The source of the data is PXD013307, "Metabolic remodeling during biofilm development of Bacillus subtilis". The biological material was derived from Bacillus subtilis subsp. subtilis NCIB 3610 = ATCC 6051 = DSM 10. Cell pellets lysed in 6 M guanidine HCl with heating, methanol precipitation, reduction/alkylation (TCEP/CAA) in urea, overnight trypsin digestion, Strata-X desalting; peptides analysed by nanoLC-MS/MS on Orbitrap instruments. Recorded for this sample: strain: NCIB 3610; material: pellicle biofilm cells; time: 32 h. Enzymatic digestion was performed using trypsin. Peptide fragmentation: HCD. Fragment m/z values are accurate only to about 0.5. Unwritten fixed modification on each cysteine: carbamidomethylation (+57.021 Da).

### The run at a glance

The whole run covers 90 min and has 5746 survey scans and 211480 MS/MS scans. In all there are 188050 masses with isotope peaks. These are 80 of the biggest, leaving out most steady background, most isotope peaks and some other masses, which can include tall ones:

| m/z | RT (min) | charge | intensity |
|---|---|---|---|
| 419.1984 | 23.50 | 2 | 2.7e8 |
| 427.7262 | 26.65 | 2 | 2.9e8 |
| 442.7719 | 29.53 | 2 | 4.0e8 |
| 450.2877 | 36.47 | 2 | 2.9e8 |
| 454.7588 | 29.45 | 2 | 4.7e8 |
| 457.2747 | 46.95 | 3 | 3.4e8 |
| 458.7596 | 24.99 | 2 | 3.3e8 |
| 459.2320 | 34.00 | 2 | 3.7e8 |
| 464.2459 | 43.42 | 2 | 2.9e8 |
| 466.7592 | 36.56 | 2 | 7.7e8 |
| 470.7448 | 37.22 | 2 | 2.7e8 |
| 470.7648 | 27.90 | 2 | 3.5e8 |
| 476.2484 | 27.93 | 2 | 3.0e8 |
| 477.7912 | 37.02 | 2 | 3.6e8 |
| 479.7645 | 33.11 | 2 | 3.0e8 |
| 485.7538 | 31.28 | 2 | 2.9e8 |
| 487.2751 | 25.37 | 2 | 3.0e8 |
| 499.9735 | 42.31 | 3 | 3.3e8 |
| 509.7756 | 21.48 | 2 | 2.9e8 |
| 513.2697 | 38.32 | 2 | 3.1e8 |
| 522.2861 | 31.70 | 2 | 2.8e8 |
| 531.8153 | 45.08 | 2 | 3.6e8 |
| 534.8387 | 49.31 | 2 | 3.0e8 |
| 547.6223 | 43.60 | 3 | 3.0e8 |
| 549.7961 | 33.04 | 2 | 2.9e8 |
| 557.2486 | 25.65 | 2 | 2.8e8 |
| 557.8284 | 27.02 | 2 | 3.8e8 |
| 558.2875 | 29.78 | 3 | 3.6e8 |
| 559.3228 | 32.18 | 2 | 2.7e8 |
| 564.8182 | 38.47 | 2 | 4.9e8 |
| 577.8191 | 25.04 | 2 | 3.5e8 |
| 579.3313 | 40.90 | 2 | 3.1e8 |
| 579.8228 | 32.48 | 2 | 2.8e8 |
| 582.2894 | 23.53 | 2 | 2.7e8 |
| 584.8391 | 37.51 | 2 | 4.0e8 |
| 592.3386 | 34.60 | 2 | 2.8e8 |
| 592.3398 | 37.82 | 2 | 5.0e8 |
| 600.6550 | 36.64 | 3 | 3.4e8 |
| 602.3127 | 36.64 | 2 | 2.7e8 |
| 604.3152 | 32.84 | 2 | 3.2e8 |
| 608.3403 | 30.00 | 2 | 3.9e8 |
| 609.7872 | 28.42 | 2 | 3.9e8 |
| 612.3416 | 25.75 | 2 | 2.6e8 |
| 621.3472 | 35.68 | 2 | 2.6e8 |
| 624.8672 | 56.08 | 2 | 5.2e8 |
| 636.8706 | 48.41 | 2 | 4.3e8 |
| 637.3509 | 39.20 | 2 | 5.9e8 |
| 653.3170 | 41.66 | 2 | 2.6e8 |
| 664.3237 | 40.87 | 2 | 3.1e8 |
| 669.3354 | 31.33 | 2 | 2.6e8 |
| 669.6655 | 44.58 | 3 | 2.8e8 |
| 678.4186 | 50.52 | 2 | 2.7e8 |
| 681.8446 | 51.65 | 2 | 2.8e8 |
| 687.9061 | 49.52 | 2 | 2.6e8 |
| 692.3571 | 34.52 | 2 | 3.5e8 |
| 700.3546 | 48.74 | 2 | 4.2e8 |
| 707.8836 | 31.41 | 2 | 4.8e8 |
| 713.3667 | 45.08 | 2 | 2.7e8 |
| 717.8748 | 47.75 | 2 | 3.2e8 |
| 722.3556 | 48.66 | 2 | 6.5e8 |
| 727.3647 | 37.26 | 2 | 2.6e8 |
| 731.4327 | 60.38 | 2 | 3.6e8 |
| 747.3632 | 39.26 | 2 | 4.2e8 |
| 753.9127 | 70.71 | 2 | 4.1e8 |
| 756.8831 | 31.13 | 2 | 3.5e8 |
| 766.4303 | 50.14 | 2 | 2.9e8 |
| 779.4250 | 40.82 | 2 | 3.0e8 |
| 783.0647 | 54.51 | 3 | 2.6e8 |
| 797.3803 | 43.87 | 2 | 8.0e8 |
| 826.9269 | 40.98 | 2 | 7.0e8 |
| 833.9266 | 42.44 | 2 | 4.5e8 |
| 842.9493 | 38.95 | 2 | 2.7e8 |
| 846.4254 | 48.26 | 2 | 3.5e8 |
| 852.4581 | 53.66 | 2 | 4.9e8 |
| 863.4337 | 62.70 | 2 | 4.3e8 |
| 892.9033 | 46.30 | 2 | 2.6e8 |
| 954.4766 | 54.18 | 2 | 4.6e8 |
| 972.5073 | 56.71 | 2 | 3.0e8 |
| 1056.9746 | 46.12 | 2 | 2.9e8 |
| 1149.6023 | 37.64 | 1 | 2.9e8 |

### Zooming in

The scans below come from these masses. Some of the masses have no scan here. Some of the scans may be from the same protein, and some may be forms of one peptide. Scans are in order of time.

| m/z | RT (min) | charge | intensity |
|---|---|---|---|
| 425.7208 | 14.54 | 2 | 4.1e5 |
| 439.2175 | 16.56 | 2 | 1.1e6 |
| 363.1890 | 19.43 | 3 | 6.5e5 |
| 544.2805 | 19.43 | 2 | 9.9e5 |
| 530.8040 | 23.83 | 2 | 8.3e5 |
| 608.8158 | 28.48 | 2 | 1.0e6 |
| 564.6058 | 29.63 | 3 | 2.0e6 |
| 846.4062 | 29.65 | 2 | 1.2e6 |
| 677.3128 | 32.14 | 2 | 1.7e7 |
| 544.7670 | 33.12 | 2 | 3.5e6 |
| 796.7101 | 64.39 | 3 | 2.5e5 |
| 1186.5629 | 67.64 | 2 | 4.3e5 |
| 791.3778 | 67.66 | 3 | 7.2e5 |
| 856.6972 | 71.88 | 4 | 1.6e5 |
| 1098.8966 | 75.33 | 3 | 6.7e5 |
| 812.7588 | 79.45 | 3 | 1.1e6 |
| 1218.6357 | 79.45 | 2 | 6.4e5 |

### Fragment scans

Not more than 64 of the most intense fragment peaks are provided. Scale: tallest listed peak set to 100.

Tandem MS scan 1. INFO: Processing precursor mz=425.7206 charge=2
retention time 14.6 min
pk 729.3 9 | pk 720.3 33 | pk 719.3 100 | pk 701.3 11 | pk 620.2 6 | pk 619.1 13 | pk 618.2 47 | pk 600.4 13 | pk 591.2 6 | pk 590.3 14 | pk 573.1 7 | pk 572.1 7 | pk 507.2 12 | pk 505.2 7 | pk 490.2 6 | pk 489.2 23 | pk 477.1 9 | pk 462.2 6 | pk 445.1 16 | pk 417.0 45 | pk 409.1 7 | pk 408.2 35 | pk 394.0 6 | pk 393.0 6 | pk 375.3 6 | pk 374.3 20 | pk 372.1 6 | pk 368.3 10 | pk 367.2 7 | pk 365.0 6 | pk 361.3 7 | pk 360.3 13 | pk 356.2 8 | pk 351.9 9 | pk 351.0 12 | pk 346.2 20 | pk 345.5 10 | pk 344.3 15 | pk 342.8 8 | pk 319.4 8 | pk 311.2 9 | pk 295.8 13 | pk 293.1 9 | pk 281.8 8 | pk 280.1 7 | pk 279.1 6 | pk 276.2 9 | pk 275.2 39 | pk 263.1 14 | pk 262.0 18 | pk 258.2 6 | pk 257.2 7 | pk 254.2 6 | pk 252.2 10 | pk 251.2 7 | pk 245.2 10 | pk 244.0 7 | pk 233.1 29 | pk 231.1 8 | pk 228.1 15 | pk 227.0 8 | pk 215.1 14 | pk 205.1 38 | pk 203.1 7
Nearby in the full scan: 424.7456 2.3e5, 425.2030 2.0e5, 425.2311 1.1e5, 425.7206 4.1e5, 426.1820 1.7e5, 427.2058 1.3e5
Putative IDs:
1. MTEDVKK - 99%
Labelled peaks: 275.2 is y2, 374.3 is y3, 489.2 is y4, 245.2 is y4++, 618.2 is y5, 719.3 is y6, 360.3 is y6++, 233.1 is b2, 477.1 is b4, 257.2 is y2-H2O, 356.2 is y3-H2O, 215.1 is b2-H2O, 205.1 is a2, 417.0 is precursor-H2O++, 375.3 is y3 isotope, 490.2 is y4 isotope, 619.1 is y5 isotope, 720.3 is y6 isotope

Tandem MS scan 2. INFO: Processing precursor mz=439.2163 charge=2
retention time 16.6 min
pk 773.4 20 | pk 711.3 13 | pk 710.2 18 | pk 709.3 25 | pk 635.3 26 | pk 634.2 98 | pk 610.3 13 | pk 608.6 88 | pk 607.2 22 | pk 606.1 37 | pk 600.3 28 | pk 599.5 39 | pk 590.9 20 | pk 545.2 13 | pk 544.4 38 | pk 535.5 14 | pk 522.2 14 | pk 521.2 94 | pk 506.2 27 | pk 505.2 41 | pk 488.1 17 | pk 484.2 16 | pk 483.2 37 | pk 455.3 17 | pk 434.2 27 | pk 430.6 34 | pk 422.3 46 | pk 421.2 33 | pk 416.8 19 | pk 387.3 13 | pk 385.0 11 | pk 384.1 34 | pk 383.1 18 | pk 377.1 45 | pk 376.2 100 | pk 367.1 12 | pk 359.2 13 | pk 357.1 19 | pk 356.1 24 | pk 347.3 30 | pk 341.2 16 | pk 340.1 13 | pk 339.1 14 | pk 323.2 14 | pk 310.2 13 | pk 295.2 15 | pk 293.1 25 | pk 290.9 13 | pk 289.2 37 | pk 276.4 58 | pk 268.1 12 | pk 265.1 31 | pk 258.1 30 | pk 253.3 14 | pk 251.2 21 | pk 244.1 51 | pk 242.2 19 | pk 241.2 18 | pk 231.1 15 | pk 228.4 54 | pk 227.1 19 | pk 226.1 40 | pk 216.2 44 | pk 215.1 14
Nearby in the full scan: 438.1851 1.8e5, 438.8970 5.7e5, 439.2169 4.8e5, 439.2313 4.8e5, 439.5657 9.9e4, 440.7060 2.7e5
Putative IDs:
1. NELSSAEK - 98%
Labelled peaks: 347.3 is y3, 434.2 is y4, 521.2 is y5, 634.2 is y6, 244.1 is b2, 258.1 is y2-H2O, 226.1 is b2-H2O, 339.1 is b3-H2O, 216.2 is a2, 430.6 is precursor-H2O++, 522.2 is y5 isotope, 635.3 is y6 isotope

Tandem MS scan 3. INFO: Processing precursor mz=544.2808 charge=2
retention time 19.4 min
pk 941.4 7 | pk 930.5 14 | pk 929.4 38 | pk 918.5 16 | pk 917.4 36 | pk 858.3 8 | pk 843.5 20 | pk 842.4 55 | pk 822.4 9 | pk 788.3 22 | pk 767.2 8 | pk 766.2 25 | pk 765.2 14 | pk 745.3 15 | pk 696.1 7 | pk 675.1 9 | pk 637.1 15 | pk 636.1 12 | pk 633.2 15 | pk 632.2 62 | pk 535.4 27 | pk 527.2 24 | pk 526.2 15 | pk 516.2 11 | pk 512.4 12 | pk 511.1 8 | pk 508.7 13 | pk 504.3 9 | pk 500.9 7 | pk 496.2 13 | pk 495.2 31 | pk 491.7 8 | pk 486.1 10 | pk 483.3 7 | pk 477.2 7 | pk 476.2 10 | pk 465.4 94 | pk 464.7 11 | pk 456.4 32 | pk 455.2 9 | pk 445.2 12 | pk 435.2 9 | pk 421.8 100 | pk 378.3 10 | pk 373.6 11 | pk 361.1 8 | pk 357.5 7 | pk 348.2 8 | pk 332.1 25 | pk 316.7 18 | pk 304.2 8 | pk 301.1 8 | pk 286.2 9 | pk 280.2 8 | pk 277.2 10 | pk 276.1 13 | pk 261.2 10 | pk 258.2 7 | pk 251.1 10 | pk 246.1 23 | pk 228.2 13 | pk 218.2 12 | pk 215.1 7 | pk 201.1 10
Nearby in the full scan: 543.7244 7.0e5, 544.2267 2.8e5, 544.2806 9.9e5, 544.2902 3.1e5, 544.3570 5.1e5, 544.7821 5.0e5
Putative IDs:
1. SASPIHYNAK - 99%
Labelled peaks: 332.1 is y3, 495.2 is y4, 632.2 is y5, 316.7 is y5++, 745.3 is y6, 842.4 is y7, 421.8 is y7++, 929.4 is y8, 465.4 is y8++, 500.9 is y9++, 246.1 is b3, 941.4 is b9, 201.1 is y2-NH3, 491.7 is y9-H2O++, 218.2 is y2 or a3, 535.4 is precursor-H2O++, 496.2 is y4 isotope, 633.2 is y5 isotope, 843.5 is y7 isotope, 930.5 is y8 isotope

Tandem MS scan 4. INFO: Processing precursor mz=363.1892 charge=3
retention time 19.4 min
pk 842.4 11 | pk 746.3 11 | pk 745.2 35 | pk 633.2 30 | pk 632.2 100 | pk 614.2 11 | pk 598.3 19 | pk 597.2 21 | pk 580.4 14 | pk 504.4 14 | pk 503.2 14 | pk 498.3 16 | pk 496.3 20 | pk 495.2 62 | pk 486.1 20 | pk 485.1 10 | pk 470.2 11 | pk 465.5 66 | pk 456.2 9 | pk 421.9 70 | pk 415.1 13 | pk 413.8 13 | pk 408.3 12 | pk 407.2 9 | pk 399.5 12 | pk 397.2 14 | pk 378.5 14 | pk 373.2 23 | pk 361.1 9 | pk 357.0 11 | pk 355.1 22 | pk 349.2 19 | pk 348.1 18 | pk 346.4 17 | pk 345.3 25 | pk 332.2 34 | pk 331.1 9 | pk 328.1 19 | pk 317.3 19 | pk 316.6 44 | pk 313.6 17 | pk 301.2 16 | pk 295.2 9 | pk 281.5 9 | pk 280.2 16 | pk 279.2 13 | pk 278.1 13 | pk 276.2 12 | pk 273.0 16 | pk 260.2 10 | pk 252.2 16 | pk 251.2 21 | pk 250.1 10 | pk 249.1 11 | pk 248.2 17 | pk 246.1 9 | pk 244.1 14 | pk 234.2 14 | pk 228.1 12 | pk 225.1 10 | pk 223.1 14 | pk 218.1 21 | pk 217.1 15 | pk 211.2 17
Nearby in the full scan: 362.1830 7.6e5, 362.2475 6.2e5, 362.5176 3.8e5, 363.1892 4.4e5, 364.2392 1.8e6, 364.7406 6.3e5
The same neutral mass as scan 3, in a different charge state and at about the same time. Recurring here: scan 3's y3, y4, y5, y5++, y6, y7, y7++ and y8++.
Putative IDs:
1. SASPIHYNAK - 99%
Labelled peaks: 218.1 is y2, 332.2 is y3, 495.2 is y4, 632.2 is y5, 316.6 is y5++, 745.2 is y6, 373.2 is y6++, 842.4 is y7, 421.9 is y7++, 465.5 is y8++, 246.1 is b3, 456.2 is b5, 496.3 is y4 isotope, 633.2 is y5 isotope, 746.3 is y6 isotope

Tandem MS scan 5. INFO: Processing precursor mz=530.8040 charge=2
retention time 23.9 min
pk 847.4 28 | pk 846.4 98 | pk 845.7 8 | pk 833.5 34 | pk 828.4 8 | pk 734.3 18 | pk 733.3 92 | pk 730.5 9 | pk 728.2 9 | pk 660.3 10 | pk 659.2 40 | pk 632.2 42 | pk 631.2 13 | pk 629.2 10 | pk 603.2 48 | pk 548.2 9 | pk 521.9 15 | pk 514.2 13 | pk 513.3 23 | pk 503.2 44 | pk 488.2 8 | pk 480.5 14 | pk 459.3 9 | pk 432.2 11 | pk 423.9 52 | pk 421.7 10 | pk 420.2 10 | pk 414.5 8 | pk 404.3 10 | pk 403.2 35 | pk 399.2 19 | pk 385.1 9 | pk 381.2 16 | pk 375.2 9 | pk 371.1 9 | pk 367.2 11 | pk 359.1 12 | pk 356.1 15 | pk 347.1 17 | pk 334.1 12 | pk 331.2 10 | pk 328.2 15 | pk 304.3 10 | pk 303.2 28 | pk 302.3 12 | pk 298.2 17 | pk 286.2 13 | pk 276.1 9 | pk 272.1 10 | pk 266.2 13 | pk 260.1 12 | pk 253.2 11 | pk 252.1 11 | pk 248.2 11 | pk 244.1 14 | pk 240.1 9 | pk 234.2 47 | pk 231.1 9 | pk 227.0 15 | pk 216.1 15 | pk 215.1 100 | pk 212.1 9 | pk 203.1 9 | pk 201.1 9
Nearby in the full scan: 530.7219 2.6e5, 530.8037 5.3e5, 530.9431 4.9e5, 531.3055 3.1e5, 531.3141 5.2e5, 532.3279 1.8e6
Putative IDs:
1. TLLTEAEKR - 99%
Labelled peaks: 303.2 is y2, 432.2 is y3, 503.2 is y4, 632.2 is y5, 733.3 is y6, 846.4 is y7, 423.9 is y7++, 215.1 is b2, 328.2 is b3, 629.2 is b6, 521.9 is precursor-H2O++, 734.3 is y6 isotope, 847.4 is y7 isotope

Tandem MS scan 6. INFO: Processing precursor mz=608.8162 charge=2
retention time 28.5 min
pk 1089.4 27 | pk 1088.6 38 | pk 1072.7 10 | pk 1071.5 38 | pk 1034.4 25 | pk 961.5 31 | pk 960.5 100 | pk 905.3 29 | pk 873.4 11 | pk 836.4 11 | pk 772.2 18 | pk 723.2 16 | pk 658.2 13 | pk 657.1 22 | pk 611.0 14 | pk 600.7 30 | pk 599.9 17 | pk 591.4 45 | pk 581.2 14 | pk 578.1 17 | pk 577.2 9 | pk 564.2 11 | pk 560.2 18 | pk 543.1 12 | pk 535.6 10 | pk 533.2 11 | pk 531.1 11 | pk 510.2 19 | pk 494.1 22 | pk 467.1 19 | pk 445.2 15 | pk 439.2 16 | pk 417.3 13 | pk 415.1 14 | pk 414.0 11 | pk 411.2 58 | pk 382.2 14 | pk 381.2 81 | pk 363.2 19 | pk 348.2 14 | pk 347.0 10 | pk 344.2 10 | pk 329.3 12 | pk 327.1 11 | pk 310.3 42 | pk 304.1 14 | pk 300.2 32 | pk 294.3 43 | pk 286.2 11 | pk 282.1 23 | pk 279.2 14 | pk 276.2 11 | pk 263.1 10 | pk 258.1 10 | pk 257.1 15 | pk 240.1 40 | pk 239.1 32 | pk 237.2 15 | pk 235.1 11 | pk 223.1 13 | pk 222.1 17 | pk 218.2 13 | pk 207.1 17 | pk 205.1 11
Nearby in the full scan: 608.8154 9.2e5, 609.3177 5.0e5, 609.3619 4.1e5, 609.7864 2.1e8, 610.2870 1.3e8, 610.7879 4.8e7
Putative IDs:
1. KQSTDYISFK - 99%
Labelled peaks: 294.3 is y2, 381.2 is y3, 494.1 is y4, 329.3 is y5++, 772.2 is y6, 873.4 is y7, 960.5 is y8, 1088.6 is y9, 257.1 is b2, 344.2 is b3, 445.2 is b4, 560.2 is b5, 723.2 is b6, 836.4 is b7, 276.2 is y2-H2O, 363.2 is y3-H2O, 239.1 is b2-H2O, 240.1 is b2-NH3, 327.1 is b3-NH3, 543.1 is b5-NH3, 417.3 is a4, 599.9 is precursor-H2O++, 600.7 is precursor-NH3++, 382.2 is y3 isotope, 961.5 is y8 isotope, 1089.4 is y9 isotope

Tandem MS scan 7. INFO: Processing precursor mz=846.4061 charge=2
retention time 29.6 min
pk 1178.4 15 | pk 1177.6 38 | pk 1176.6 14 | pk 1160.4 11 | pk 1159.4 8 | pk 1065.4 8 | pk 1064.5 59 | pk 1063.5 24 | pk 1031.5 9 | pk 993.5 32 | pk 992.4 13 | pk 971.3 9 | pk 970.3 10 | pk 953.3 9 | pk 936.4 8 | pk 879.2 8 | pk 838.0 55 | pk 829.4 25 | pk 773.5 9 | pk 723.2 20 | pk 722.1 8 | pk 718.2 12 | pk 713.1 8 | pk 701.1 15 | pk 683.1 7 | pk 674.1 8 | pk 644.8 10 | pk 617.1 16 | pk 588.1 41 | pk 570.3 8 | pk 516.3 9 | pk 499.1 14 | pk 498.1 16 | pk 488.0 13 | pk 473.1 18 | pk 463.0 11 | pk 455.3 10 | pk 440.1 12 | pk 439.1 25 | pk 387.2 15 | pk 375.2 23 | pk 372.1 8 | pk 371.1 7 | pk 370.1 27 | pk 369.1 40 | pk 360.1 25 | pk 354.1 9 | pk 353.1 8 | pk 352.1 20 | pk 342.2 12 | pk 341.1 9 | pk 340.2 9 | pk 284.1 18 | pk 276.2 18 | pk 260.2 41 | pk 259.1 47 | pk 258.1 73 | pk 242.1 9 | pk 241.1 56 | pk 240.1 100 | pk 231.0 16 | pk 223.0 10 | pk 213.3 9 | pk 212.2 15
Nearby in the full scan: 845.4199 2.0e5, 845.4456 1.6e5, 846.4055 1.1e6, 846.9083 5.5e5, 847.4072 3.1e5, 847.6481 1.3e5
Putative IDs:
1. EQEELANRPWYEK - 99%
Labelled peaks: 276.2 is y2, 439.1 is y3, 722.1 is y5, 992.4 is y7, 1063.5 is y8, 1176.6 is y9, 718.2 is y11++, 258.1 is b2, 387.2 is b3, 516.3 is b4, 970.3 is b8, 1159.4 is y9-NH3, 240.1 is b2-H2O, 369.1 is b3-H2O, 498.1 is b4-H2O, 683.1 is b6-NH3, 953.3 is b8-NH3

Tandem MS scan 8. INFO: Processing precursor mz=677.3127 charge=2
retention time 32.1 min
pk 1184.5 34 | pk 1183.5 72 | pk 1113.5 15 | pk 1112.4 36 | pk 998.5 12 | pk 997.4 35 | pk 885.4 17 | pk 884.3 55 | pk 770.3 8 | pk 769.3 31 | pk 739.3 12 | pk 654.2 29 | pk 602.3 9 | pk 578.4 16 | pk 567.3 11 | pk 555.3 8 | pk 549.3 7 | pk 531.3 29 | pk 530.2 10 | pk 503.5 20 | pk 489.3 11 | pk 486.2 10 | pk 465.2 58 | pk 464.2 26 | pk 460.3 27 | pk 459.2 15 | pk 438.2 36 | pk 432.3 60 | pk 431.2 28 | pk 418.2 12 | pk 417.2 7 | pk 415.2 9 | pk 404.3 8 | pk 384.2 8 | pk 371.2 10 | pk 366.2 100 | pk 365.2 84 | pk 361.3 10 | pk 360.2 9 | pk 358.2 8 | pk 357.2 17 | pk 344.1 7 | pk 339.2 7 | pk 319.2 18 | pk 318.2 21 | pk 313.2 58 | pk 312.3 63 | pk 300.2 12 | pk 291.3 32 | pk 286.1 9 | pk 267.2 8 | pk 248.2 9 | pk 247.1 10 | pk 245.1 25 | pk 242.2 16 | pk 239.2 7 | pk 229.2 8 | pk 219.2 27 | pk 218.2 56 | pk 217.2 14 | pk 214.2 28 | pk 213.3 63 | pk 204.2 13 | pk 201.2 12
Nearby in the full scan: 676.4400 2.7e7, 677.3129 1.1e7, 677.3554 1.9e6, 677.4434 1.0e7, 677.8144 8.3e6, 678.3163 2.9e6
Putative IDs:
1. AVADLDDSEFSGK - 99%
Labelled peaks: 204.2 is y2, 291.3 is y3, 438.2 is y4, 567.3 is y5, 654.2 is y6, 769.3 is y7, 884.3 is y8, 997.4 is y9, 1112.4 is y10, 1183.5 is y11, 357.2 is b4, 549.3 is y5-H2O, 339.2 is b4-H2O, 885.4 is y8 isotope, 998.5 is y9 isotope, 1113.5 is y10 isotope, 1184.5 is y11 isotope

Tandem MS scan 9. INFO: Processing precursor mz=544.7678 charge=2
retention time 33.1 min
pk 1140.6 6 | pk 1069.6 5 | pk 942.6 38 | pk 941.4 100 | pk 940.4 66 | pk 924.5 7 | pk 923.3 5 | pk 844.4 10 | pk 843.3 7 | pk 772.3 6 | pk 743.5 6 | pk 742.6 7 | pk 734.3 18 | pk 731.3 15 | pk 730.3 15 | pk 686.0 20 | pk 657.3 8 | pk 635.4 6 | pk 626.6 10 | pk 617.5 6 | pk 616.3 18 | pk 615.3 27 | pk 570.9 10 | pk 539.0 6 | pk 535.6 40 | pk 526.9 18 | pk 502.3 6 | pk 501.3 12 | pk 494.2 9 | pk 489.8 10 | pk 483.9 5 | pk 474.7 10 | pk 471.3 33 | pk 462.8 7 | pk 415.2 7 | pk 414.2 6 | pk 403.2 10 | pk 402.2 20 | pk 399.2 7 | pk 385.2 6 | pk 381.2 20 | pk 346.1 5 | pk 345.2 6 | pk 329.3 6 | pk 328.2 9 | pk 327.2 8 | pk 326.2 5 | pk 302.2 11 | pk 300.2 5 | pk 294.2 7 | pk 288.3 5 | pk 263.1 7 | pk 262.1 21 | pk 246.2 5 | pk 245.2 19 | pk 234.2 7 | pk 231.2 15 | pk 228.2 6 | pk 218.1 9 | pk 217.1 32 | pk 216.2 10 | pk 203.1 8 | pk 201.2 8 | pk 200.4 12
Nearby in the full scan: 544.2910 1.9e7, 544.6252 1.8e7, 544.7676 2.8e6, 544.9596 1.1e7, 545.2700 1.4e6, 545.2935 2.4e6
Compared with scan 6, the neutral mass is about 128.10 Da lighter. Recurring here: scan 6's y2, y3, y4 and y6. Moved by the same mass: that scan's b3 to 216.2 (b2 here).
Putative IDs:
1. QSTDYISFK - 99%
Labelled peaks: 294.2 is y2, 381.2 is y3, 494.2 is y4, 657.3 is y5, 772.3 is y6, 216.2 is b2, 300.2 is b3-NH3, 414.2 is b4-H2O, 415.2 is b4-NH3, 924.5 is b8-H2O, 535.6 is precursor-H2O++

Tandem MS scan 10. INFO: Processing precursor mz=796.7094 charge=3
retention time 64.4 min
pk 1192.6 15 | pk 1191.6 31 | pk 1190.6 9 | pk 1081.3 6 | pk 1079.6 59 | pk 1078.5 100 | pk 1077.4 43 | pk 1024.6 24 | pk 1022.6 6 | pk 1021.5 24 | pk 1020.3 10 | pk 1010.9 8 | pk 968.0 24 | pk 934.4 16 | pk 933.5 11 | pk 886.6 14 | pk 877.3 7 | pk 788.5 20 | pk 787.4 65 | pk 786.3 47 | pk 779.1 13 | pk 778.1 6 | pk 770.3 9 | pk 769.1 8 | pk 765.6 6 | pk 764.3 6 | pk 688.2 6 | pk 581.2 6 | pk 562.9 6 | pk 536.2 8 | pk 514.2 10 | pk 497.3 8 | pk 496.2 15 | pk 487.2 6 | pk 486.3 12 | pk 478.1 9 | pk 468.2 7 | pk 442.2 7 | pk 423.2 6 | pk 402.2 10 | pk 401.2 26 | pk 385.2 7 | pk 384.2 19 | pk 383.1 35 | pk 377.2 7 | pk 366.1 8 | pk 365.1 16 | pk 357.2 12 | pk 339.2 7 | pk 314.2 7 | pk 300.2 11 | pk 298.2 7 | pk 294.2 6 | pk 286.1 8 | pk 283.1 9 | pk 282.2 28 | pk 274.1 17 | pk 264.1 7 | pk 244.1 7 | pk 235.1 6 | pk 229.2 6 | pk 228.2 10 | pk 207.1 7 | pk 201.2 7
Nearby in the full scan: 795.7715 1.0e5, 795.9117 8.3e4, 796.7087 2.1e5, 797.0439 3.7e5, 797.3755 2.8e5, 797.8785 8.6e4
Putative IDs:
1. SFYEDQAGIADQWIDLIEM[Oxidation]K - 90%
Labelled peaks: 294.2 is y2, 423.2 is y3, 536.2 is y4, 764.3 is y6, 383.1 is y6++, 1191.6 is y9, 1077.4 is y18++, 235.1 is b2, 770.3 is b6, 765.6 is y13-H2O++, 207.1 is a2, 1192.6 is y9 isotope

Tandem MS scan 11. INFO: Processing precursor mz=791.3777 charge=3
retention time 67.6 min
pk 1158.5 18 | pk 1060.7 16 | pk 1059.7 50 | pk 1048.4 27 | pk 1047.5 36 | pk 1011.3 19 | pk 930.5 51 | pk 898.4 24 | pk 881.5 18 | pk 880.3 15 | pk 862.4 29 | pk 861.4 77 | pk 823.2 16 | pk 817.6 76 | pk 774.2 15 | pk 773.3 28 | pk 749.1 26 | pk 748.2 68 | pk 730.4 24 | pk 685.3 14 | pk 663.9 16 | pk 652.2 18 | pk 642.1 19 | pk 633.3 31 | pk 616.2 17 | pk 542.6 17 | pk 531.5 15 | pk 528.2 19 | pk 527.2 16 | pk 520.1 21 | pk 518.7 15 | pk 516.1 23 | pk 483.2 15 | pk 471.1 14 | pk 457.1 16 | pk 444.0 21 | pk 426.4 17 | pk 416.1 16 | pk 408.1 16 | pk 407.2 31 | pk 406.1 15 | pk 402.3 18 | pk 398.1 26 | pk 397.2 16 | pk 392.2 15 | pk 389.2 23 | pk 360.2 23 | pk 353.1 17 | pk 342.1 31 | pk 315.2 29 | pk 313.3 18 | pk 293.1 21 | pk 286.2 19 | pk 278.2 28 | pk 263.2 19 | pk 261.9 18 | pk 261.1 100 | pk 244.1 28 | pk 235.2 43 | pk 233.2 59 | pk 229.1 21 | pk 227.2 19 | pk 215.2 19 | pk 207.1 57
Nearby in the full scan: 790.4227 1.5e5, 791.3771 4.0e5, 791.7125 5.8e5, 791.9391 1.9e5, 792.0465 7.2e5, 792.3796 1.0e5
Relative to scan 10, the neutral mass is about 16.00 Da lighter. Shared peaks include that scan's b2. Shifted by that mass: scan 10's y2 to 278.2, y3 to 407.2, y4 to 520.1, y6 to 748.2.
Putative IDs:
1. SFYEDQAGIADQWIDLIEMK - 99%
Labelled peaks: 278.2 is y2, 407.2 is y3, 520.1 is y4, 633.3 is y5, 748.2 is y6, 861.4 is y7, 1047.5 is y8, 235.2 is b2, 398.1 is b3, 527.2 is b4, 642.1 is b5, 898.4 is b8, 1011.3 is b9, 730.4 is y6-H2O, 1158.5 is y9-NH3, 880.3 is b8-H2O, 207.1 is a2, 261.1 is y2-NH3 or y4++, 749.1 is y6 isotope, 862.4 is y7 isotope, 1048.4 is y8 isotope

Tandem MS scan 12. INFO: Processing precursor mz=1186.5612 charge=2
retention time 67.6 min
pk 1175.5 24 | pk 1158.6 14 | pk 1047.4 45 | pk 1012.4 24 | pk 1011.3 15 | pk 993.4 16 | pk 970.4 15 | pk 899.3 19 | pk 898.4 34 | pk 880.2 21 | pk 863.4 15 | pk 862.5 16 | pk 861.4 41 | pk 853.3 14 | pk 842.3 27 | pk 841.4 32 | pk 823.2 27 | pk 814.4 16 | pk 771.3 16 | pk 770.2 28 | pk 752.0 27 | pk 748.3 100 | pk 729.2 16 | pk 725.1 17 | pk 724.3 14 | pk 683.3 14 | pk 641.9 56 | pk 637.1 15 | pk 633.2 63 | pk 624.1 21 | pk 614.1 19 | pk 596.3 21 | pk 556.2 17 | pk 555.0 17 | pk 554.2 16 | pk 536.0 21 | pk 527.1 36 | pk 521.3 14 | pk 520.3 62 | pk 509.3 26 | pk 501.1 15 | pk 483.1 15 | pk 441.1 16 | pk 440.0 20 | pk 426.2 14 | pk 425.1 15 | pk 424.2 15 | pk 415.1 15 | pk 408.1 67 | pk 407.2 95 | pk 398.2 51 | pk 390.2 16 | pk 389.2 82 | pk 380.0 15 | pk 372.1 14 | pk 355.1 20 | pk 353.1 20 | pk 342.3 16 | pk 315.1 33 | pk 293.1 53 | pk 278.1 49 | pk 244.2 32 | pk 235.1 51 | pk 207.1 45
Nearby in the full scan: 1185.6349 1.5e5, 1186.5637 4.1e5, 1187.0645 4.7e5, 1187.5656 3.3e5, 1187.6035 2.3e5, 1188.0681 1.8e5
Same neutral mass as scan 11, at another charge and at about the same time. The peaks in common include that scan's b9, y2, y3, y4, y5, y6, y7 and y8.
Putative IDs:
1. SFYEDQAGIADQWIDLIEMK - 99%
Labelled peaks: 278.1 is y2, 407.2 is y3, 520.3 is y4, 633.2 is y5, 748.3 is y6, 861.4 is y7, 1047.4 is y8, 1175.5 is y9, 235.1 is b2, 398.2 is b3, 527.1 is b4, 770.2 is b6, 841.4 is b7, 898.4 is b8, 1011.3 is b9, 1158.6 is y9-NH3, 380.0 is b3-H2O, 509.3 is b4-H2O, 624.1 is b5-H2O, 823.2 is b7-H2O, 880.2 is b8-H2O, 993.4 is b9-H2O, 207.1 is a2, 614.1 is a5, 521.3 is y4 isotope, 771.3 is b6 isotope, 862.5 is y7 isotope, 899.3 is b8 isotope

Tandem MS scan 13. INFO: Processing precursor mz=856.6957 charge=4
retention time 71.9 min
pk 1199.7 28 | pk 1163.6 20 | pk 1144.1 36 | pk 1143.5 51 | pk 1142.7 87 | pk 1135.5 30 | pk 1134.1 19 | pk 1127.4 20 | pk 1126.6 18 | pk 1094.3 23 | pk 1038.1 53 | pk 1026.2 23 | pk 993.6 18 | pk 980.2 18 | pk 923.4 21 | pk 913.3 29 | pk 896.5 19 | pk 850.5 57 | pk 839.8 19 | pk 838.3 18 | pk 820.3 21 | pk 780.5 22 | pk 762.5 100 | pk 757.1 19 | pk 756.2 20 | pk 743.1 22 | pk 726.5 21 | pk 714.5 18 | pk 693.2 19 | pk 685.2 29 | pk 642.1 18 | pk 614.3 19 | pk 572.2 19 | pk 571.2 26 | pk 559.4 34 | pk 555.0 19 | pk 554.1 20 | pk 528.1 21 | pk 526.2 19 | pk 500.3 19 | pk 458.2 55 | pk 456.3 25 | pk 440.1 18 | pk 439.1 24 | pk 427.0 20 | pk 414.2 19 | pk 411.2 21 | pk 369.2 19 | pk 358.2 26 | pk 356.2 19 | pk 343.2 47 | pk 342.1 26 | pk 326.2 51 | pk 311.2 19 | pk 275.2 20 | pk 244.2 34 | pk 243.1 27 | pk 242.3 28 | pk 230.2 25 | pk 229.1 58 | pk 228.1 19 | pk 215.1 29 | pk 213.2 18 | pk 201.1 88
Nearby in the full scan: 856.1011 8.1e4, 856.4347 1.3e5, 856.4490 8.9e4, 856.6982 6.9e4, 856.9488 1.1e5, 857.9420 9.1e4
Putative IDs:
1. DILNDINDILPLDLFSTETFKN[Deamidated]ELSSAEKK - 50%
2. DILNDINDILPLDLFSTETFKNELSSAEKK as its M+1 isotope - 40%
Either deamidation, or the instrument picked a heavier isotope.
Labelled peaks for the leading candidate: 275.2 is y2, 762.5 is y7, 850.5 is y15++, 1038.1 is y18++, 1142.7 is y20++, 1199.7 is y21++, 229.1 is b2, 342.1 is b3, 456.3 is b4, 571.2 is b5, 913.3 is b8, 458.2 is y4-NH3, 439.1 is b4-NH3, 201.1 is a2

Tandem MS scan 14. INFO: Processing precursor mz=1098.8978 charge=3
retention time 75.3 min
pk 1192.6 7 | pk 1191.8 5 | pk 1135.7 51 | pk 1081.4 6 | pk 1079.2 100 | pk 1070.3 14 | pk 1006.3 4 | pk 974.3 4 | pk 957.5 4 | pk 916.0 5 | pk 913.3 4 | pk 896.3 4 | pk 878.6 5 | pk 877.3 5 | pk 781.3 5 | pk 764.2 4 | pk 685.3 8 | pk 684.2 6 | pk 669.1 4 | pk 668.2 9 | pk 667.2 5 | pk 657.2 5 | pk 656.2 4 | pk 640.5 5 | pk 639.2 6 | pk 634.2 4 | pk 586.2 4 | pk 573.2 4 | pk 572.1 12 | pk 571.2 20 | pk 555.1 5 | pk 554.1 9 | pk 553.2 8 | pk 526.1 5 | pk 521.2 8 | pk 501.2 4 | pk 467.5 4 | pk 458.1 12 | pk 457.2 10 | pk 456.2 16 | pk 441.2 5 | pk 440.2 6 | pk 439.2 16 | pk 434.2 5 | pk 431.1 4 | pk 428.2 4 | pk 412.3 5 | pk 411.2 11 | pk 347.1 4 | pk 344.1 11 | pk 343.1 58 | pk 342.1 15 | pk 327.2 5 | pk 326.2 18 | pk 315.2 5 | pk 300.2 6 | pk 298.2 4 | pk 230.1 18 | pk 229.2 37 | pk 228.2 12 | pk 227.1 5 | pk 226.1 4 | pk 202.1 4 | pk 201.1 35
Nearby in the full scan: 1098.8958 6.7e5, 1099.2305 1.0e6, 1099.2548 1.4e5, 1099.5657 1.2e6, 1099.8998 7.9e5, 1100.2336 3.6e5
Against scan 2, the neutral mass is about 2417.25 Da heavier. Recurring here: scan 2's y3, y4, y5 and y6.
Putative IDs:
1. DILNDINDILPLDLFSTETFKNELSSAEK - 90%
Labelled peaks: 347.1 is y3, 434.2 is y4, 521.2 is y5, 634.2 is y6, 877.3 is y8, 916.0 is y16++, 1191.8 is y21++, 229.2 is b2, 342.1 is b3, 456.2 is b4, 571.2 is b5, 913.3 is b8, 553.2 is b5-H2O, 554.1 is b5-NH3, 201.1 is a2, 439.2 is b4-NH3 or y8++

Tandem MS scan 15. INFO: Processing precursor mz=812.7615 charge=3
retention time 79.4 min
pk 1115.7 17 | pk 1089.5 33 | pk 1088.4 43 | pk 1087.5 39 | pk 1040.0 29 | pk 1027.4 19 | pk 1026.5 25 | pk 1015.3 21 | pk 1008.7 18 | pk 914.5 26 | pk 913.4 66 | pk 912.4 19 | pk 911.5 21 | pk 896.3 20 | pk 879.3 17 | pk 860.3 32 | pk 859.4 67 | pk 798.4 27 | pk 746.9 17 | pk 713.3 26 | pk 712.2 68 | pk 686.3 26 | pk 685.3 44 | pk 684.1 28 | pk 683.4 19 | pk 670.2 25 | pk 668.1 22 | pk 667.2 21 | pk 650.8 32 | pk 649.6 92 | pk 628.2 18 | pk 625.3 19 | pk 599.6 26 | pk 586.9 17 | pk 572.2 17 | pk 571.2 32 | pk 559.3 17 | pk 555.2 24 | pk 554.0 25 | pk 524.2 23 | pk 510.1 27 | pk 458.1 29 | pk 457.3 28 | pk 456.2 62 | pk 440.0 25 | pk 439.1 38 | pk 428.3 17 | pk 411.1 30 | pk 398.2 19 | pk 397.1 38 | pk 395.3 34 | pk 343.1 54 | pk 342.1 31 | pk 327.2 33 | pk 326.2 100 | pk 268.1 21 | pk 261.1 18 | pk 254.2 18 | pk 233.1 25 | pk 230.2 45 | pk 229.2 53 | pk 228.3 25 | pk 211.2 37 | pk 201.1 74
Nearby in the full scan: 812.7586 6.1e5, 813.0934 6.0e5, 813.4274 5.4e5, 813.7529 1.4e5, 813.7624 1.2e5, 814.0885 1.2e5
Compared with scan 14, the neutral mass is about 858.41 Da lighter. The peaks in common include scan 14's b2, b3, b4, b5 and b8.
Putative IDs:
1. DILNDINDILPLDLFSTETFK - 99%
Labelled peaks: 395.3 is y3, 524.2 is y4, 625.3 is y5, 712.2 is y6, 859.4 is y7, 1087.5 is y9, 649.6 is y11++, 229.2 is b2, 342.1 is b3, 456.2 is b4, 571.2 is b5, 798.4 is b7, 913.4 is b8, 1026.5 is b9, 439.1 is b4-NH3, 201.1 is a2, 713.3 is y6 isotope, 860.3 is y7 isotope, 914.5 is b8 isotope, 1027.4 is b9 isotope

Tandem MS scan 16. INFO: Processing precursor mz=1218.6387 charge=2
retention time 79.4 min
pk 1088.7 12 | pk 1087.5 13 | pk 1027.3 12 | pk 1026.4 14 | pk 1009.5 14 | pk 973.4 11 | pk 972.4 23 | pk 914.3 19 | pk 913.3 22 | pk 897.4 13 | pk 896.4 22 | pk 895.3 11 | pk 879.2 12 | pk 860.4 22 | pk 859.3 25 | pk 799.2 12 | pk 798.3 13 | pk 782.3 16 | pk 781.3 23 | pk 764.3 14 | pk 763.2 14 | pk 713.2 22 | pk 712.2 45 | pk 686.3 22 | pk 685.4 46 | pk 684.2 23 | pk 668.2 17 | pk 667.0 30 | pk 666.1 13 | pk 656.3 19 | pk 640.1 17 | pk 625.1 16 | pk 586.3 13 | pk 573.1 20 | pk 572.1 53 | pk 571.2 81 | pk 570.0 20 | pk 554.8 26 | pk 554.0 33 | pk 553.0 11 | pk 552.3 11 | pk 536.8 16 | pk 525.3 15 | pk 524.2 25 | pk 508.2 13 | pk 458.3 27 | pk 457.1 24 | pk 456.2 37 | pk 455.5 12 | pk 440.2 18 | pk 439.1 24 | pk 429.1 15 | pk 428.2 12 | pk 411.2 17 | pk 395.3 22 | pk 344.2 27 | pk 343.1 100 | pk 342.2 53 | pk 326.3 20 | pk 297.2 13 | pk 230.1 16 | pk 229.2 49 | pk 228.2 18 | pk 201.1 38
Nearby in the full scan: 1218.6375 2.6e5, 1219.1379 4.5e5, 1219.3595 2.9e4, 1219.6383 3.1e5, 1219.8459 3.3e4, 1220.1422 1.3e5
The same neutral mass as scan 15, at another charge and at about the same time. Recurring here: that scan's b8, b9, y3, y4, y5, y6, y7 and y9.
Putative IDs:
1. DILNDINDILPLDLFSTETFK - 99%
Labelled peaks: 395.3 is y3, 524.2 is y4, 625.1 is y5, 712.2 is y6, 859.3 is y7, 972.4 is y8, 1087.5 is y9, 229.2 is b2, 342.2 is b3, 456.2 is b4, 571.2 is b5, 684.2 is b6, 798.3 is b7, 913.3 is b8, 1026.4 is b9, 439.1 is b4-NH3, 554.0 is b5-NH3, 781.3 is b7-NH3, 895.3 is b8-H2O, 896.4 is b8-NH3, 1009.5 is b9-NH3, 201.1 is a2, 428.2 is a4, 656.3 is a6, 713.2 is y6 isotope, 897.4 is b8-NH3 isotope, 973.4 is y8 isotope

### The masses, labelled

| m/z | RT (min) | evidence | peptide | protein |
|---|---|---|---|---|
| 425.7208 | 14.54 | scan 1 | MTEDVKK | yqcG |
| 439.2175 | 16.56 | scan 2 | NELSSAEK | yqcG |
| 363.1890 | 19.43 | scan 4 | SASPIHYNAK | yqcG |
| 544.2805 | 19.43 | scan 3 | SASPIHYNAK | yqcG |
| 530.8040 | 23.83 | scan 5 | TLLTEAEKR | yqcG |
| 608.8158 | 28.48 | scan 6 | KQSTDYISFK | yqcG |
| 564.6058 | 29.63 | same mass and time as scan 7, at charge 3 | EQEELANRPWYEK | yqcG |
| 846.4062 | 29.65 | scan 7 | EQEELANRPWYEK | yqcG |
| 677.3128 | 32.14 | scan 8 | AVADLDDSEFSGK | yqcG |
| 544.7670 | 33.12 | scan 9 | QSTDYISFK | yqcG |
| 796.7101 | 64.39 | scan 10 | SFYEDQAGIADQWIDLIEM[Oxidation]K | yqcG |
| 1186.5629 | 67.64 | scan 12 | SFYEDQAGIADQWIDLIEMK | yqcG |
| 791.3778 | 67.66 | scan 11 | SFYEDQAGIADQWIDLIEMK | yqcG |
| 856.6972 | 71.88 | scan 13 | DILNDINDILPLDLFSTETFKN[Deamidated]ELSSAEKK (uncertain) | yqcG |
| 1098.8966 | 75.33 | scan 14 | DILNDINDILPLDLFSTETFKNELSSAEK | yqcG |
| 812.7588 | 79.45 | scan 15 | DILNDINDILPLDLFSTETFK | yqcG |
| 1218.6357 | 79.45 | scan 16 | DILNDINDILPLDLFSTETFK | yqcG |

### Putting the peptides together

- Scans 1, 2, 3, 4, 5, 6, 7, 8, 9, 10, 11, 12, 13, 14, 15 and 16: 12 peptides of Toxin YqcG (yqcG, P45942). These scans cover residues 8-16, 36-48, 55-74, 124-153, 198-207, 217-232 and 244-256 of its 531 residues.